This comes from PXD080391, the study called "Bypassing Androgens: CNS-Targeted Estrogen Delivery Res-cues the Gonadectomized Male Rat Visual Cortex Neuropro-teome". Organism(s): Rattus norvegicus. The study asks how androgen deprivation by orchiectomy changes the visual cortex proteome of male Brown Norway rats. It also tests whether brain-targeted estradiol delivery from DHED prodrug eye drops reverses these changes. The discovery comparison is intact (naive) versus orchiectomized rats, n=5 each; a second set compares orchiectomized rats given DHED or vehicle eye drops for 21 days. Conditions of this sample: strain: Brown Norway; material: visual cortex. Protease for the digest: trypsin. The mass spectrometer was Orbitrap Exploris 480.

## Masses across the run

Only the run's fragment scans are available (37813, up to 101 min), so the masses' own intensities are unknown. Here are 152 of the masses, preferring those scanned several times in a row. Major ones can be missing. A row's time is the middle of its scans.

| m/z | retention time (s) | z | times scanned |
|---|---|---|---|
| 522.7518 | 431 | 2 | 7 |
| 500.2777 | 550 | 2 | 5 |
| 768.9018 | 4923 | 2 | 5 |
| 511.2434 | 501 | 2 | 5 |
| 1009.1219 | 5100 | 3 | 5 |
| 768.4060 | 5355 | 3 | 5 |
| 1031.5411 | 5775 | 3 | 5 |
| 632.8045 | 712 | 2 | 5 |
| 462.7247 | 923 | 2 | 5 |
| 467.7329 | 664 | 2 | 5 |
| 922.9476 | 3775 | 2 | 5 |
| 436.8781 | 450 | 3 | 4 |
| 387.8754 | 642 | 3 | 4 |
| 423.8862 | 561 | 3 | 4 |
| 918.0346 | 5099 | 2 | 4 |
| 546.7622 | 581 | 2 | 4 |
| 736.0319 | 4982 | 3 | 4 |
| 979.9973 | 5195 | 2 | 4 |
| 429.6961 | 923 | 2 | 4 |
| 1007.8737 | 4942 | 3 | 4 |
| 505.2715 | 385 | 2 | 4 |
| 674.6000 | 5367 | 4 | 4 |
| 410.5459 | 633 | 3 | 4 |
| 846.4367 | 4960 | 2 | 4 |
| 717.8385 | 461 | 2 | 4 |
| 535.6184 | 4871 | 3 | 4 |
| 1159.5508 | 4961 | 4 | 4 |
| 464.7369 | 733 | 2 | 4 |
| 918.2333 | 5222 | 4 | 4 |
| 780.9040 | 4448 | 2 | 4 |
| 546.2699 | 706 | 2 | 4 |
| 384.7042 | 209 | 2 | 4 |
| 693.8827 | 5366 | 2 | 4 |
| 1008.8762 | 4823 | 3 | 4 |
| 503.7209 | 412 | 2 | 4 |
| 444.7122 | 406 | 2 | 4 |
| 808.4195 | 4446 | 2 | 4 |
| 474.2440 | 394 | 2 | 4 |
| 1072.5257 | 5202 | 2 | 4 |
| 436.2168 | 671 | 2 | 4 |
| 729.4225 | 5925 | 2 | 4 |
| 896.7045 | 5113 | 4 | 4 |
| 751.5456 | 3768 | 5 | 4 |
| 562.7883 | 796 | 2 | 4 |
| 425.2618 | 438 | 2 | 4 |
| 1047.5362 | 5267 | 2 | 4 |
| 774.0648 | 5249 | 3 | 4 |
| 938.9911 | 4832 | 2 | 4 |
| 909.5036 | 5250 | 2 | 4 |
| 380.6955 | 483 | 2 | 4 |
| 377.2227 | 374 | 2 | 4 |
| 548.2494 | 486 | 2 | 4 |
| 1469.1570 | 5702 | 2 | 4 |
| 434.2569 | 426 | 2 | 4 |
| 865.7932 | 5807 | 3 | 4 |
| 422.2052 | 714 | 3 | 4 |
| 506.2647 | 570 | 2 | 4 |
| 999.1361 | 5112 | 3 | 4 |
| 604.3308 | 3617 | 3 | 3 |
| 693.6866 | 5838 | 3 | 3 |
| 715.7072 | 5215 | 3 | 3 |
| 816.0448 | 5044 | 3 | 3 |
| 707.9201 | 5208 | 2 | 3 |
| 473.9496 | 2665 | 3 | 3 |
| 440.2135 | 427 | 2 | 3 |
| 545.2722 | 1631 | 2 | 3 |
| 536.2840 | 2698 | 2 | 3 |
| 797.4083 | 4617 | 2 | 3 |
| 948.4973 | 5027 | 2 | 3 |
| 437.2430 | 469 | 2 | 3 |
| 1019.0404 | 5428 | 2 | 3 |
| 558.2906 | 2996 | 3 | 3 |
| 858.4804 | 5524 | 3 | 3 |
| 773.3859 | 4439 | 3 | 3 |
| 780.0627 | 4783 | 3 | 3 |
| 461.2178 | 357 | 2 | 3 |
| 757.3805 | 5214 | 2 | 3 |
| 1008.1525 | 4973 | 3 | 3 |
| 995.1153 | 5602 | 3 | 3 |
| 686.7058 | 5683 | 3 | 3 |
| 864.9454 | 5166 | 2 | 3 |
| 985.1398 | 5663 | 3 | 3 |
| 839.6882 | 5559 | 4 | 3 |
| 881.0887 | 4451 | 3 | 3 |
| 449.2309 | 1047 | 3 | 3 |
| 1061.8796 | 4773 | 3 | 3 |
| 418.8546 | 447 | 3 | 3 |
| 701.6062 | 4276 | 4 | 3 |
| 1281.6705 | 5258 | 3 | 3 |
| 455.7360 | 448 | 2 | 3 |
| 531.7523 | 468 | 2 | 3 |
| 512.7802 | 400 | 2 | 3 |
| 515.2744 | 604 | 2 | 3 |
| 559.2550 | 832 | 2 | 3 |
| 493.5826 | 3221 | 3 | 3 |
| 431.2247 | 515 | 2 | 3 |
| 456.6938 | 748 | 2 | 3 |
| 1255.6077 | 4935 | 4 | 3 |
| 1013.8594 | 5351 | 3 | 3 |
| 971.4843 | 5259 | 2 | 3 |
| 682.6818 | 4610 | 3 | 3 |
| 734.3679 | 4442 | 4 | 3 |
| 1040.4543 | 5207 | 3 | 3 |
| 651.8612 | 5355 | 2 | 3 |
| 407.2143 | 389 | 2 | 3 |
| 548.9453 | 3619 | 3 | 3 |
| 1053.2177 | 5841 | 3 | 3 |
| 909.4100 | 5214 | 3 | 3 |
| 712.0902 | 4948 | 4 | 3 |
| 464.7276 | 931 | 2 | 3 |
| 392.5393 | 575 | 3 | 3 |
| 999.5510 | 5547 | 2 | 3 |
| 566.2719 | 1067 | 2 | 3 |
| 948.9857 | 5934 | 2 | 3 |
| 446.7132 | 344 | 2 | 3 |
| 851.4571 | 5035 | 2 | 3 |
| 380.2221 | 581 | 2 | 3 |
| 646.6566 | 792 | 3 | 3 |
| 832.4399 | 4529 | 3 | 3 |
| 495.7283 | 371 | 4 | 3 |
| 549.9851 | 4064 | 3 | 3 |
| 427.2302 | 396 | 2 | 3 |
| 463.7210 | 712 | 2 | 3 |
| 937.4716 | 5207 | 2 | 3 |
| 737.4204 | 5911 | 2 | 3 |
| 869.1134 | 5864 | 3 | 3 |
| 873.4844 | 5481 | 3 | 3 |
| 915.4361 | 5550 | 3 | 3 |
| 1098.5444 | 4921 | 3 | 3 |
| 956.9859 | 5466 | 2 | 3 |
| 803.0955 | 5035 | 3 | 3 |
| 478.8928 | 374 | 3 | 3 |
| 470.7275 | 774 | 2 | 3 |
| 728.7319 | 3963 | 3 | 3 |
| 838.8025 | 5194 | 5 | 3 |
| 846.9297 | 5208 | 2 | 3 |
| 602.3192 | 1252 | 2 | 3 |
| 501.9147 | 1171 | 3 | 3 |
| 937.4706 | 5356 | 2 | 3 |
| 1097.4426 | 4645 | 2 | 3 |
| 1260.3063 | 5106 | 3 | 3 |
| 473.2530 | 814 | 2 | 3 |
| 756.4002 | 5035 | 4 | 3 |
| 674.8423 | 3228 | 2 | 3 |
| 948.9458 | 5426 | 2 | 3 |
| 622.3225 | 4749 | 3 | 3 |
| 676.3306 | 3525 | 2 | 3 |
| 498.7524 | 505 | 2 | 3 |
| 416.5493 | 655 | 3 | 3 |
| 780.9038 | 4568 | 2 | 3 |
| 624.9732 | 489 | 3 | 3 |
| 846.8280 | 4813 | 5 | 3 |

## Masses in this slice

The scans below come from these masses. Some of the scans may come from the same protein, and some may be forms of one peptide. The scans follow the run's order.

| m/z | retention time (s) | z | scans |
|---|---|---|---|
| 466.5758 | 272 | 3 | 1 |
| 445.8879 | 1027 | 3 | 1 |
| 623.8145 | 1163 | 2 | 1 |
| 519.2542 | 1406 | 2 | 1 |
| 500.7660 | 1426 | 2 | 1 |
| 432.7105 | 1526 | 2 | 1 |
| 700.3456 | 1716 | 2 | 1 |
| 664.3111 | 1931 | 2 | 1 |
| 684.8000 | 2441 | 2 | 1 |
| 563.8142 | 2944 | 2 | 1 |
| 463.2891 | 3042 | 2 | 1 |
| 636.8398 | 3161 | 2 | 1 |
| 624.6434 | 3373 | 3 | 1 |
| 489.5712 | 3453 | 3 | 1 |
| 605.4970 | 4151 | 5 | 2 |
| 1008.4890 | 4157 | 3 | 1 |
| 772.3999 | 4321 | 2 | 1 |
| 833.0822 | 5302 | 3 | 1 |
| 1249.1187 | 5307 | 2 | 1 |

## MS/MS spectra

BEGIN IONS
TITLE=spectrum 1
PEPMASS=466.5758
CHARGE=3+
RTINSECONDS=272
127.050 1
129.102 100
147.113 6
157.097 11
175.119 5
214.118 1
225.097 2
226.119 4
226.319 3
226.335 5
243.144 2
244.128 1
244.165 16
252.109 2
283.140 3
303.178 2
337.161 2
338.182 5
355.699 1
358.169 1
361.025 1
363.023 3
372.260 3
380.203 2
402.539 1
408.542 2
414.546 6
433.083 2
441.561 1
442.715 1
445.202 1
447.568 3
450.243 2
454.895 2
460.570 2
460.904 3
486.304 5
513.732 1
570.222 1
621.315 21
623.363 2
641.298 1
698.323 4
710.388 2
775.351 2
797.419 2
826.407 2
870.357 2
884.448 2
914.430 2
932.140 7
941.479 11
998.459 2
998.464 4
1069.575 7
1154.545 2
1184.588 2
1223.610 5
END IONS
First choice: GVGDKGSSSHNKPK
Estimated confidence: 99%
Other possibilities: none
Peak annotations: {"129.102": "a2", "621.315": "y12²⁺", "244.165": "y2", "157.097": "b2", "941.479": "y9", "1069.575": "y10", "147.113": "y1", "414.546": "y12³⁺", "486.304": "y4", "1223.610": "y12-H2O", "447.568": "y13³⁺", "372.260": "y3", "460.904": "p-NH3³⁺", "623.363": "y5", "884.448": "y8", "710.388": "y6", "1184.588": "y11", "243.144": "internal-NK", "225.097": "internal-SH", "252.109": "internal-HN", "460.570": "p-H2O³⁺", "1154.545": "b12", "797.419": "y7", "775.351": "b9", "380.203": "internal-HNK", "244.128": "internal-DK", "355.699": "y6²⁺", "358.169": "internal-GDKG", "214.118": "b3", "513.732": "b11²⁺"}

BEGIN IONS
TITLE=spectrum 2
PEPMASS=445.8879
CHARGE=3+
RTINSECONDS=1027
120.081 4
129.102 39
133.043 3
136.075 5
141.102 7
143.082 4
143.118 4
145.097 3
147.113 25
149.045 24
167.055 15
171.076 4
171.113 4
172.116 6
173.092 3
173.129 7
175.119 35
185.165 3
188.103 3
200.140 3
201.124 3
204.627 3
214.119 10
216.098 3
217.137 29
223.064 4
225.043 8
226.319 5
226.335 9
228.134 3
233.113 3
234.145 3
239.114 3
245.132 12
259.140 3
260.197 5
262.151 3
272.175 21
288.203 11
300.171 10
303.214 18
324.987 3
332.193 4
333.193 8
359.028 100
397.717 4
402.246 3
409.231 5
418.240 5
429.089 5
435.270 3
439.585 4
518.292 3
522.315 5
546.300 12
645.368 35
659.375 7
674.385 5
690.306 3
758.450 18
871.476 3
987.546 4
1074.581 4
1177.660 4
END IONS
First choice: TC[Carbamidomethyl]STQVHLHPR
Estimated confidence: 90%
Other possibilities: none
Peak annotations: {"175.119": "y1", "272.175": "y2", "758.450": "y6", "659.375": "y5", "409.231": "y3", "522.315": "y4", "1074.581": "y9", "987.546": "y8", "133.043": "Imm-C(cam)"}

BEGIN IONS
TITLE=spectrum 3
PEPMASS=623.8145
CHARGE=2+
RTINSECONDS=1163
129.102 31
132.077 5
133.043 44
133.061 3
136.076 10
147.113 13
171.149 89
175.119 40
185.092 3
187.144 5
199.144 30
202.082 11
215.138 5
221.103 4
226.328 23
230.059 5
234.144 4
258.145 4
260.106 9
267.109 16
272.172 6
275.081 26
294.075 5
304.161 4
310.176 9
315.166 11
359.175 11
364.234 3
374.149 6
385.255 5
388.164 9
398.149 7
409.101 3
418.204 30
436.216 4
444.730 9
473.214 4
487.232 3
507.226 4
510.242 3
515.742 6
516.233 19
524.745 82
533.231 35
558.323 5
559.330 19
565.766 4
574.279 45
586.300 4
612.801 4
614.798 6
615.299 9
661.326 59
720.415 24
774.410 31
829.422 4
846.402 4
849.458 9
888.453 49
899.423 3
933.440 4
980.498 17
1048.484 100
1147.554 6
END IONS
First choice: VVC[Carbamidomethyl]NLKDNER
Estimated confidence: 99%
Other possibilities: none
Peak annotations: {"1048.484": "y8", "171.149": "a2", "524.745": "y8²⁺", "661.326": "y5", "888.453": "y7", "574.279": "y9²⁺", "133.043": "Imm-C(cam)", "175.119": "y1", "533.231": "y4", "774.410": "y6", "199.144": "b2", "418.204": "y3", "275.081": "internal-C[Carbamidomethyl]N", "516.233": "y8-NH3²⁺", "359.175": "b3", "444.730": "y7²⁺", "615.299": "p-NH3²⁺", "260.106": "internal-VC[Carbamidomethyl]", "388.164": "internal-C[Carbamidomethyl]NL", "374.149": "internal-VC[Carbamidomethyl]N", "1147.554": "y9", "515.742": "y8-H2O²⁺", "473.214": "b4", "829.422": "b7", "436.216": "y7-NH3²⁺", "304.161": "y2", "565.766": "y9-NH3²⁺", "586.300": "b5", "487.232": "internal-VC[Carbamidomethyl]NL"}

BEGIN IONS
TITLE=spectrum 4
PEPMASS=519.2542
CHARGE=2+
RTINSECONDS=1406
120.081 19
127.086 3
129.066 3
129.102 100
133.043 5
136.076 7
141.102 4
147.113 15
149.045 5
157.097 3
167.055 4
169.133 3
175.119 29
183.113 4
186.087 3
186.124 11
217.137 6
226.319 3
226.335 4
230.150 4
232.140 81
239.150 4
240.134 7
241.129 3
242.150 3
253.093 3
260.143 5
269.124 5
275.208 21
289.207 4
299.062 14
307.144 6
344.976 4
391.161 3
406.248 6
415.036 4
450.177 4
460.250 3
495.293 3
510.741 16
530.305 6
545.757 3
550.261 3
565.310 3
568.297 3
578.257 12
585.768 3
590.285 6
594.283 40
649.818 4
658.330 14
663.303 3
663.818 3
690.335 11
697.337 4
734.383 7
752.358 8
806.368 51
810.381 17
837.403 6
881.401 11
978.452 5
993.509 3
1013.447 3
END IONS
First choice: REYEIDGR
Estimated confidence: 99%
Other possibilities: none
Peak annotations: {"232.140": "y2", "806.368": "b6", "175.119": "y1", "510.741": "p-NH3²⁺", "578.257": "b4", "881.401": "y7", "752.358": "y6", "136.076": "Imm-Y", "269.124": "b2-NH3", "460.250": "y4", "550.261": "a4"}

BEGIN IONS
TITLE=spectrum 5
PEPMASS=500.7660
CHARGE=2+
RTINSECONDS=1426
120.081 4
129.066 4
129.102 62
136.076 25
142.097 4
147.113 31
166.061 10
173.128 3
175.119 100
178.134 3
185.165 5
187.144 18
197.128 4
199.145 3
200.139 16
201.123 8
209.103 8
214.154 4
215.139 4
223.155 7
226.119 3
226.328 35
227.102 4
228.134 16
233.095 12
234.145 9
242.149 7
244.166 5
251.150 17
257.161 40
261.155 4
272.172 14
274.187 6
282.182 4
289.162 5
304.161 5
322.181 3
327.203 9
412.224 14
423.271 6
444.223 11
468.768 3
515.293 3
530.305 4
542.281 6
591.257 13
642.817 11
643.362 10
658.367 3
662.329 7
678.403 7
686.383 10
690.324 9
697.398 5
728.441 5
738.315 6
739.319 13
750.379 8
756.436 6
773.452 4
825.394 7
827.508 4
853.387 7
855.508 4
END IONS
First choice: LHM[Oxidation]QLQSK
Estimated confidence: 90%
Other possibilities: none
Peak annotations: {"129.102": "y1-H2O", "147.113": "y1", "251.150": "b2", "412.224": "y7-CH4SO²⁺", "444.223": "y7²⁺", "686.383": "y6-CH4SO", "234.145": "y2", "750.379": "y6", "223.155": "a2", "468.768": "p-CH4SO²⁺"}

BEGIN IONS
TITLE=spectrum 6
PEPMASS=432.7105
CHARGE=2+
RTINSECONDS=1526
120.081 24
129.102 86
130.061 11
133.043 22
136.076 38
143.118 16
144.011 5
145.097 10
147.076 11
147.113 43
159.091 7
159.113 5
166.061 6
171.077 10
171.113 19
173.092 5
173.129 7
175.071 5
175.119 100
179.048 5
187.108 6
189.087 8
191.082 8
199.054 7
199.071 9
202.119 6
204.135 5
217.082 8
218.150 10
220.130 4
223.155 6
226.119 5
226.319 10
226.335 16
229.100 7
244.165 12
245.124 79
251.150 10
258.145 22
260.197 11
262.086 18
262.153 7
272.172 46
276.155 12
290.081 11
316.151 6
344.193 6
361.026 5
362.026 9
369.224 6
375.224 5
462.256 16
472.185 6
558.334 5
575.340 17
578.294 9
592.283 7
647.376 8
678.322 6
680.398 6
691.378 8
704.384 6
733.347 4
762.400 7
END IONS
First choice: C[Carbamidomethyl]ELSVEK
Estimated confidence: 99%
Other possibilities: none
Peak annotations: {"129.102": "y1-H2O", "147.113": "y1", "133.043": "a1", "258.145": "y2-H2O", "262.086": "a2", "575.340": "y5", "462.256": "y4", "276.155": "y2", "290.081": "b2", "704.384": "y6", "472.185": "b4-H2O", "375.224": "y3"}

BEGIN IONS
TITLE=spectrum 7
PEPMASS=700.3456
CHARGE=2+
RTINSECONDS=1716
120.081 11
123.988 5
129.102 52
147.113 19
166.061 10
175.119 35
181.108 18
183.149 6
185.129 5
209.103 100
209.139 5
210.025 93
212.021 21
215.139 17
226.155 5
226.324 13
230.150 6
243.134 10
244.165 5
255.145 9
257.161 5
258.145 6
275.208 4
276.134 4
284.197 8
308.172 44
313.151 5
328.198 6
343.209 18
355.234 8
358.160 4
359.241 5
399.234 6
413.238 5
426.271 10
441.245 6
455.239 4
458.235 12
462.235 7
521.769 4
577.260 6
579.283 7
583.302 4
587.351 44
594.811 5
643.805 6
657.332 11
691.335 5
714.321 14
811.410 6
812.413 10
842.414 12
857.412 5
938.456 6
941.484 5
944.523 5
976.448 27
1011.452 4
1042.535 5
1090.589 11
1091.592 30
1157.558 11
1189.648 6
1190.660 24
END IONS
First choice: LEDTVKHDWEK
Estimated confidence: 99%
Other possibilities: none
Peak annotations: {"129.102": "y1-H2O", "147.113": "y1", "215.139": "a2", "714.321": "y5", "842.414": "y6", "1157.558": "y9", "243.134": "b2", "579.283": "y9²⁺", "462.235": "y3", "643.805": "y10²⁺", "258.145": "y2-H2O", "938.456": "b8", "577.260": "y4", "941.484": "y7", "1042.535": "y8", "691.335": "p-H2O²⁺", "358.160": "b3", "521.769": "y8²⁺"}
Further peaks fit a co-eluting peptide: AHVFQIDPNTKK, 2+, precursor 699.38. Ions: b2 209.103, y2 275.208, b3 308.172, b4 455.239, b5 583.302, y5 587.351, b7 811.410, y9 1090.589

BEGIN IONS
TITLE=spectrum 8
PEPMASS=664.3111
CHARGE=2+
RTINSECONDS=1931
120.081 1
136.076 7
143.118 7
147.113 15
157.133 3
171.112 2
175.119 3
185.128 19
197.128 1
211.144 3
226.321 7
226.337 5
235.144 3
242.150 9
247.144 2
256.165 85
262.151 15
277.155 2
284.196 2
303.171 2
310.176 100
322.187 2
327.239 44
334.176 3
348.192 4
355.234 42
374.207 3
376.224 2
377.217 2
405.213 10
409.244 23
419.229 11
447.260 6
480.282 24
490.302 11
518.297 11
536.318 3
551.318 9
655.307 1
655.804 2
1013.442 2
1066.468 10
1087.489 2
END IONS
First choice: no confident match

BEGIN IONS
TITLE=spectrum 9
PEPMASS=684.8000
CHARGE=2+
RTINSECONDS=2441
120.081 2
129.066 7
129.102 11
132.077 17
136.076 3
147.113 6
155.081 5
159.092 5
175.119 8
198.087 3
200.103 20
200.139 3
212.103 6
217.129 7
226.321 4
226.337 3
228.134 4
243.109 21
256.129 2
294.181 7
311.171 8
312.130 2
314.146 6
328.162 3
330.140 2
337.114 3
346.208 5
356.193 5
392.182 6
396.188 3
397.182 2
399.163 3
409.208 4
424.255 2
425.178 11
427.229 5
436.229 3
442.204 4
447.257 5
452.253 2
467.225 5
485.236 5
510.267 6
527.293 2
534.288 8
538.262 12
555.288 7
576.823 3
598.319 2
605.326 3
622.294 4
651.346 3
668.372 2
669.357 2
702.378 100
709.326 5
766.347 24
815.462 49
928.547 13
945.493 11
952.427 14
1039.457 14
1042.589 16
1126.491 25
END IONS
First choice: NQSSWGSGENFR
Estimated confidence: 99%
Other possibilities: none
Peak annotations: {"1126.491": "y10", "766.347": "y7", "243.109": "b2", "1039.457": "y9", "952.427": "y8", "175.119": "y1", "709.326": "y6", "159.092": "Imm-W", "622.294": "y5", "399.163": "b4-H2O", "436.229": "y3", "120.081": "Imm-F", "312.130": "b3-H2O", "330.140": "b3"}
Further peaks fit a co-eluting peptide: GAAQNIIPASTGAAK, 2+, precursor 685.37. Ions: b2 129.066, y1 147.113, b3 200.103, b4 328.162, y4 346.208, b5 442.204, y5 447.257, y6 534.288, b6 555.288, y7 605.326, b7 668.372, y8 702.378, y9 815.462, y10 928.547, y11 1042.589

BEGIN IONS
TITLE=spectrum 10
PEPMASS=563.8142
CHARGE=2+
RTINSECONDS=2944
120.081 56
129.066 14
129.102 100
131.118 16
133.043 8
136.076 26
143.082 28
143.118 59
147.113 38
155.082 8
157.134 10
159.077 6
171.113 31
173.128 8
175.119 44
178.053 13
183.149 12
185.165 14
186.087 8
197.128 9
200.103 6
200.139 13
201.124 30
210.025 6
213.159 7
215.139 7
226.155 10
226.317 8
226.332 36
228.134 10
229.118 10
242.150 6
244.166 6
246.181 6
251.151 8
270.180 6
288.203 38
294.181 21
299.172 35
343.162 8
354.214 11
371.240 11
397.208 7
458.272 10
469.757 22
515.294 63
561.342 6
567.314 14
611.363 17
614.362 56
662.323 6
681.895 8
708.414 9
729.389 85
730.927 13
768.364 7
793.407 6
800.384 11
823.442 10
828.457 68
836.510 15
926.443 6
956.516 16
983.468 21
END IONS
First choice: GLQVDVGSPVR
Estimated confidence: 99%
Other possibilities: none
Peak annotations: {"729.389": "y7", "828.457": "y8", "515.294": "y5", "143.118": "a2", "614.362": "y6", "175.119": "y1", "299.172": "b3", "171.113": "b2", "469.757": "y9-H2O²⁺", "956.516": "y9", "354.214": "y3-NH3", "371.240": "y3", "458.272": "y4", "343.162": "internal-QVD"}

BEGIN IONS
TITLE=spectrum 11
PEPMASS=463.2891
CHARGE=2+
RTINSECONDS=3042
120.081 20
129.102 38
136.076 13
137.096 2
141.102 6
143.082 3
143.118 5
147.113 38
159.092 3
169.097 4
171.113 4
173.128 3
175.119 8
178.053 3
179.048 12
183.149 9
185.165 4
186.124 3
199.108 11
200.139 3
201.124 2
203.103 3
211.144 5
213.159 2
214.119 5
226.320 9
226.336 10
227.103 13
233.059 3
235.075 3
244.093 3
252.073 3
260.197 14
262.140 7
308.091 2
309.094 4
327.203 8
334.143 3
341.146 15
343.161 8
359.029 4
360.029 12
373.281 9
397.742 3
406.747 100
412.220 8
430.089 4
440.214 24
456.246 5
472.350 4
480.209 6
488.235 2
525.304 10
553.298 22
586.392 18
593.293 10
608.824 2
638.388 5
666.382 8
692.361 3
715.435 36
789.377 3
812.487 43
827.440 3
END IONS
First choice: LPENVLLK
Estimated confidence: 99%
Other possibilities: none
Peak annotations: {"406.747": "y7²⁺", "812.487": "y7", "129.102": "y1-H2O", "147.113": "y1", "715.435": "y6", "440.214": "internal-PENV", "553.298": "b5", "586.392": "y5", "341.146": "internal-PEN", "260.197": "y2", "227.103": "internal-PE", "199.108": "internal-PE-CO", "525.304": "a5", "373.281": "y3", "183.149": "a2", "666.382": "b6", "343.161": "internal-ENV", "327.203": "internal-NVL", "214.119": "internal-NV", "211.144": "b2", "456.246": "internal-ENVL", "638.388": "a6", "472.350": "y4", "185.165": "internal-VL-CO", "244.093": "internal-EN", "186.124": "internal-NV-CO", "397.742": "y7-H2O²⁺", "213.159": "internal-VL"}

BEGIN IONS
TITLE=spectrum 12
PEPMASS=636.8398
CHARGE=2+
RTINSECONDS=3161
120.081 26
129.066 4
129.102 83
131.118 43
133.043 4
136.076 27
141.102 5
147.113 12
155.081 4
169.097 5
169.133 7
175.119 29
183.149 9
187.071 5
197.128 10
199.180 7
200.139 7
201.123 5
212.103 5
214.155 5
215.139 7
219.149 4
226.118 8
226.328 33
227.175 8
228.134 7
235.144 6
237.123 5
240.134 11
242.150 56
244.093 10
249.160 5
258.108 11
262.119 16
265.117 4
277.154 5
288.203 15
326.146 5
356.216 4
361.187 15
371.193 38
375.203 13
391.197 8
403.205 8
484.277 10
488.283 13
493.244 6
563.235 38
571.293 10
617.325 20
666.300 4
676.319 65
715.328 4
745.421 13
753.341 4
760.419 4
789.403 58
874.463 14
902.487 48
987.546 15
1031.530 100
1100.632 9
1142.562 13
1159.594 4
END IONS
First choice: LQELLLC[Carbamidomethyl]NNR
Estimated confidence: 99%
Other possibilities: none
Peak annotations: {"1031.530": "y8", "676.319": "y5", "789.403": "y6", "242.150": "b2", "902.487": "y7", "371.193": "b3", "563.235": "y4", "175.119": "y1", "1142.562": "y9-NH3", "258.108": "internal-QE", "484.277": "b4", "571.293": "y9-H2O²⁺", "227.175": "internal-LL", "403.205": "y3", "199.180": "internal-LL-CO", "214.155": "a2", "356.216": "internal-ELL", "1159.594": "y9", "133.043": "Imm-C(cam)"}

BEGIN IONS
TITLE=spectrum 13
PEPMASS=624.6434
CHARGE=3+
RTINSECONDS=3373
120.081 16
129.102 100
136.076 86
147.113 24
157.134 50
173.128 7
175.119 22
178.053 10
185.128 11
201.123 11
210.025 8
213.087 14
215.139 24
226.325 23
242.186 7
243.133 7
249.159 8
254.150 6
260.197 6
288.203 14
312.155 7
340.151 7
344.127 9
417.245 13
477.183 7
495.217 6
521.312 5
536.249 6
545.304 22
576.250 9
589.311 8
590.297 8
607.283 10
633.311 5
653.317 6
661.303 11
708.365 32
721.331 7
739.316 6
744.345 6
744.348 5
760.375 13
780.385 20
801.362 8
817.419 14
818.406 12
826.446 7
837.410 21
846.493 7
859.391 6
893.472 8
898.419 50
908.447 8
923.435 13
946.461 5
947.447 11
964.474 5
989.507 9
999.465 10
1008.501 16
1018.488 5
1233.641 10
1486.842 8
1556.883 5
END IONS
First choice: QLVHELDEAEYQEIR
Estimated confidence: 99%
Other possibilities: none
Peak annotations: {"136.076": "Imm-Y", "708.365": "y5", "545.304": "y4", "175.119": "y1", "837.410": "y6", "817.419": "b7-H2O", "288.203": "y2", "417.245": "y3", "818.406": "b7-NH3", "947.447": "b8-NH3", "908.447": "y7", "590.297": "b5-NH3", "589.311": "b5-H2O", "495.217": "internal-HELD", "946.461": "b8-H2O", "964.474": "b8", "1018.488": "b9-NH3"}

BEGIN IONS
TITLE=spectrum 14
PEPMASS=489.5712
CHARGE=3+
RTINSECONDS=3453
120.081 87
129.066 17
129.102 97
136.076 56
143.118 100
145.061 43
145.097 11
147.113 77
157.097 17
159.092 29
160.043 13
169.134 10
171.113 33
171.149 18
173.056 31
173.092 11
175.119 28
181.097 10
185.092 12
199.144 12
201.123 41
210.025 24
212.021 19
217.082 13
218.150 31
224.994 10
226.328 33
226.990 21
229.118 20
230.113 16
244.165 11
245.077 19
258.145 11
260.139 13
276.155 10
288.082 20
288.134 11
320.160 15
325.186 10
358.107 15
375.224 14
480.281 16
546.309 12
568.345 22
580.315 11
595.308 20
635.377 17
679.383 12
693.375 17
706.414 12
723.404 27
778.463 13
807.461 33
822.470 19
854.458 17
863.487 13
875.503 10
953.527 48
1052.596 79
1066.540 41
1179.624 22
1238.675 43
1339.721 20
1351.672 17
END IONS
First choice: unassigned

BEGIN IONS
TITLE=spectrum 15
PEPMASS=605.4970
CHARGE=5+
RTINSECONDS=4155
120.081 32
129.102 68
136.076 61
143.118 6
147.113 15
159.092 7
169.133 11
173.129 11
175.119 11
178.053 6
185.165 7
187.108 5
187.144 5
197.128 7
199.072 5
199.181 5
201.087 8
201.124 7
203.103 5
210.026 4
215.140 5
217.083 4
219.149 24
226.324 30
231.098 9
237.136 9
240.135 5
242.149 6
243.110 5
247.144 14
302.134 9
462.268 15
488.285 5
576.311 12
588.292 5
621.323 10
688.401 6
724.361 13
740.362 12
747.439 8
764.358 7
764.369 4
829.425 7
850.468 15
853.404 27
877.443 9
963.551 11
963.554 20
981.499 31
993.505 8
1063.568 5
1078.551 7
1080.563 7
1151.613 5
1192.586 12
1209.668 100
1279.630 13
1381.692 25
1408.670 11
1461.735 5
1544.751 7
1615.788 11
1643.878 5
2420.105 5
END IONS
First choice: KLLEAHEEQNSEAYTEAVKEFDSISR
Estimated confidence: 99%
Other possibilities: none
Peak annotations: {"136.076": "Imm-Y", "120.081": "Imm-F", "981.499": "y8", "853.404": "y7", "1381.692": "y12", "462.268": "y4", "724.361": "y6", "1279.630": "b11", "576.311": "y10²⁺", "1192.586": "b10", "740.362": "b13²⁺", "1408.670": "b12", "169.133": "b3-H2O²⁺", "175.119": "y1", "1615.788": "y14", "302.134": "internal-TEA", "1078.551": "b9", "1080.563": "y9", "1544.751": "y13", "1151.613": "y10", "588.292": "b10-NH3²⁺", "764.369": "y13-NH3²⁺"}

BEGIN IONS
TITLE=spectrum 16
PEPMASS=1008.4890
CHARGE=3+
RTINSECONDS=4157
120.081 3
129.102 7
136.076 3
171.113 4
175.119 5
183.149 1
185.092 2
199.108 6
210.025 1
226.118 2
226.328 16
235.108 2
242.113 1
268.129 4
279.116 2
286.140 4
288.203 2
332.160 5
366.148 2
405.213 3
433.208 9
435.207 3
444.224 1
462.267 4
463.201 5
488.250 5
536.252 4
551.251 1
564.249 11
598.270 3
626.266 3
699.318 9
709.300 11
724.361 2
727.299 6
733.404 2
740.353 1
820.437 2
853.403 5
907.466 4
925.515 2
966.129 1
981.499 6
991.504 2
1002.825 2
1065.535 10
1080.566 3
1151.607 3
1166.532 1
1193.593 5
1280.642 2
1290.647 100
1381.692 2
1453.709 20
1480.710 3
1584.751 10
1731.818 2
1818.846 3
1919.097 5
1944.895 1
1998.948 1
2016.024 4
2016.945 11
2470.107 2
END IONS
Same neutral mass as scan 15, at another charge and at about the same time. Shared peaks include that scan's y1, y4, y6, y7, y8, y9, y10 and y12.
First choice: KLLEAHEEQNSEAYTEAVKEFDSISR
Estimated confidence: 90%
Other possibilities: none
Peak annotations: {"981.499": "y8", "175.119": "y1", "853.403": "y7", "462.267": "y4", "120.081": "Imm-F", "1080.566": "y9", "1151.607": "y10", "136.076": "Imm-Y", "724.361": "y6", "1280.642": "y11", "1381.692": "y12", "1166.532": "y20²⁺", "740.353": "b13²⁺"}
Further peaks fit a co-eluting peptide: TPSFMYPQGTSSSQMVLR, 2+, precursor 1008.98. Ions: b2 199.108, b3 286.140, y2 288.203, b4 433.208, b5 564.249, y6 733.404, y7 820.437, y8 907.466, y10 1065.535, y11 1193.593, y12 1290.647, y13 1453.709, y14 1584.751, y15 1731.818, y16 1818.846

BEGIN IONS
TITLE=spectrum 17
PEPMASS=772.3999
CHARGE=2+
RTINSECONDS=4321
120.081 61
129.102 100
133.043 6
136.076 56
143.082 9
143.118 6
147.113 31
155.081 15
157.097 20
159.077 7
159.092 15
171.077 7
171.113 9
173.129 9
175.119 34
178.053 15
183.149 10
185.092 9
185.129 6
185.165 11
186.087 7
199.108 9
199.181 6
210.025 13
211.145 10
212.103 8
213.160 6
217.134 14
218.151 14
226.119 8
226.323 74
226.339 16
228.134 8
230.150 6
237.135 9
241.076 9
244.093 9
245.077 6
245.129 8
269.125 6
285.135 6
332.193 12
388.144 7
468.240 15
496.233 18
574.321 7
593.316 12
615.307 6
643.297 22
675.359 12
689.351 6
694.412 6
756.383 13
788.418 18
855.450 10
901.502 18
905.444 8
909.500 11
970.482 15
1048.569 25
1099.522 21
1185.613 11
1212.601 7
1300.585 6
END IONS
First choice: AALCHFIVDELNAK
Estimated confidence: 99%
Other possibilities: none
Peak annotations: {"129.102": "y1-H2O", "120.081": "Imm-F", "147.113": "y1", "1048.569": "y9", "643.297": "b6", "1099.522": "b10", "901.502": "y8", "496.233": "b5", "788.418": "y7", "970.482": "b9", "468.240": "a5", "218.151": "y2", "756.383": "b7", "332.193": "y3", "593.316": "y10²⁺", "1185.613": "y10", "855.450": "b8", "143.082": "b2", "388.144": "internal-CHF", "574.321": "y5", "1212.601": "b11", "615.307": "a6", "689.351": "y6"}

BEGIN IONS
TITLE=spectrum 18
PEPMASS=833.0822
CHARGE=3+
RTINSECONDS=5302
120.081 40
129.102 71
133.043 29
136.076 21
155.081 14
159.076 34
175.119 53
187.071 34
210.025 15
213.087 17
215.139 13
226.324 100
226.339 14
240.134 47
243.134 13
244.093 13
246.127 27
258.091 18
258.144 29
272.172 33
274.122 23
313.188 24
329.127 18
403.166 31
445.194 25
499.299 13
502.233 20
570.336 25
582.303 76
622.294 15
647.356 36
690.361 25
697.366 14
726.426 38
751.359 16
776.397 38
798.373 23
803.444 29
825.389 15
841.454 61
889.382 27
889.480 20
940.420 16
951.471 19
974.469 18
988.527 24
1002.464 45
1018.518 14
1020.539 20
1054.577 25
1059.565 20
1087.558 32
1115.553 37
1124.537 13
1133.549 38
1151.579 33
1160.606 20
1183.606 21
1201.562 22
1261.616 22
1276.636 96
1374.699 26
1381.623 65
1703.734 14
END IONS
First choice: C[Carbamidomethyl]LEVLQASDNALENVDGVANLPR
Estimated confidence: 99%
Other possibilities: none
Peak annotations: {"841.454": "y8", "175.119": "y1", "726.426": "y7", "272.172": "y2", "403.166": "b3", "133.043": "a1", "246.127": "a2", "570.336": "y5", "313.188": "internal-LQA", "274.122": "b2", "1201.562": "b11", "1183.606": "y11", "502.233": "b4", "499.299": "y4"}
Further peaks fit a co-eluting peptide: EGMTKDEC[Carbamidomethyl]LQFTANALALAMER, 3+, precursor 833.73. Ions: b2 187.071, y6 690.361, y7 803.444, y9 988.527, y10 1059.565, y11 1160.606

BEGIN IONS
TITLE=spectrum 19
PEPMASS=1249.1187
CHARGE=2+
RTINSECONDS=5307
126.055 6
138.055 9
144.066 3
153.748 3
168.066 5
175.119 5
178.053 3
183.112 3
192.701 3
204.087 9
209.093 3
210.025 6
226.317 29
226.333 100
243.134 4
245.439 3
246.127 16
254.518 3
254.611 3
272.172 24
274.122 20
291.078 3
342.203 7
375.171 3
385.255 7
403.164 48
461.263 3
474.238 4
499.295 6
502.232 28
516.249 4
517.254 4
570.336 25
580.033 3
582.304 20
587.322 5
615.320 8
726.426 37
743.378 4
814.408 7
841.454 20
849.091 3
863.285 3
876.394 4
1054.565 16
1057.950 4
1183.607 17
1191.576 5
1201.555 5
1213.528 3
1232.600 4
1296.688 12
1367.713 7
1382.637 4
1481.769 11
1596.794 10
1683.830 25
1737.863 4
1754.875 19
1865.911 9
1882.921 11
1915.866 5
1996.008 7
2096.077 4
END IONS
Same neutral mass as scan 18, at another charge and at about the same time. Shared peaks include that scan's b11, y1, y2, y4, y5, y7, y8 and y11.
First choice: C[Carbamidomethyl]LEVLQASDNALENVDGVANLPR
Estimated confidence: 99%
Other possibilities: none
Peak annotations: {"403.164": "b3", "726.426": "y7", "502.232": "b4", "1683.830": "y16", "570.336": "y5", "272.172": "y2", "274.122": "b2", "841.454": "y8", "1754.875": "y17", "1183.607": "y11", "246.127": "a2", "1054.565": "y10", "1296.688": "y12", "1882.921": "y18", "1481.769": "y14", "1596.794": "y15", "1865.911": "y18-NH3", "615.320": "b5", "1996.008": "y19", "385.255": "y3", "814.408": "b7", "342.203": "internal-LEV", "1367.713": "y13", "499.295": "y4", "1201.555": "b11", "175.119": "y1", "587.322": "a5", "243.134": "internal-LE", "743.378": "b6", "474.238": "a4", "375.171": "a3"}

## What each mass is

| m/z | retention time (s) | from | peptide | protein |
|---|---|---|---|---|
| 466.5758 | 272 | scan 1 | GVGDKGSSSHNKPK | Cyld |
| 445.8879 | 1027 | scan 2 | TC[Carbamidomethyl]STQVHLHPR | Cyld |
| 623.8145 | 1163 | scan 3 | VVC[Carbamidomethyl]NLKDNER | a variant or close relative of Txnrd1 |
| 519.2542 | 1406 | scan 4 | REYEIDGR | Dlg4 |
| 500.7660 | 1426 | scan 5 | LHM[Oxidation]QLQSK | Napb |
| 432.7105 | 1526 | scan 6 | C[Carbamidomethyl]ELSVEK | Rabggta |
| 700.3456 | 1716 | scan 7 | LEDTVKHDWEK | Txnrd1 |
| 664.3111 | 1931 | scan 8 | unknown | - |
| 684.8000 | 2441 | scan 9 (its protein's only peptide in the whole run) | NQSSWGSGENFR | Lmnb2 (rests on one peptide) |
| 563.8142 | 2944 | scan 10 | GLQVDVGSPVR | Cyld |
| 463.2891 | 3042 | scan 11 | LPENVLLK | Rabggta |
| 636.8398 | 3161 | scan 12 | LQELLLC[Carbamidomethyl]NNR | Rabggta |
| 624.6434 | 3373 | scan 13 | QLVHELDEAEYQEIR | Psme1 |
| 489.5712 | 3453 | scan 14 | unknown | - |
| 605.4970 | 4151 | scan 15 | KLLEAHEEQNSEAYTEAVKEFDSISR | Napb |
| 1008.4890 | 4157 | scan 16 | KLLEAHEEQNSEAYTEAVKEFDSISR | Napb |
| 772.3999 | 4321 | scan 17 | AALCHFIVDELNAK | Napb |
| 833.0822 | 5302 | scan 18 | C[Carbamidomethyl]LEVLQASDNALENVDGVANLPR | Rabggta |
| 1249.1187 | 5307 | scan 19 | C[Carbamidomethyl]LEVLQASDNALENVDGVANLPR | Rabggta |

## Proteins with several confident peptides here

- Scans 1, 2 and 10: 3 peptides of Ubiquitin carboxyl-terminal hydrolase CYLD (Cyld, Q66H62). These scans cover residues 122-132, 322-335 and 816-826 of its 953 residues.
- Scans 3 and 7: 2 peptides of Thioredoxin reductase 1, cytoplasmic (Txnrd1, O89049) or of its close relatives.
- Scans 5, 15, 16 and 17: 3 peptides of Beta-soluble NSF attachment protein (Napb, P85969). These scans cover residues 71-78, 208-221 and 245-270 of its 297 residues.
- Scans 6, 11, 12, 18 and 19: 4 peptides of Geranylgeranyl transferase type-2 subunit alpha (Rabggta, Q08602). These scans cover residues 203-210, 354-360 and 487-519 of its 567 residues.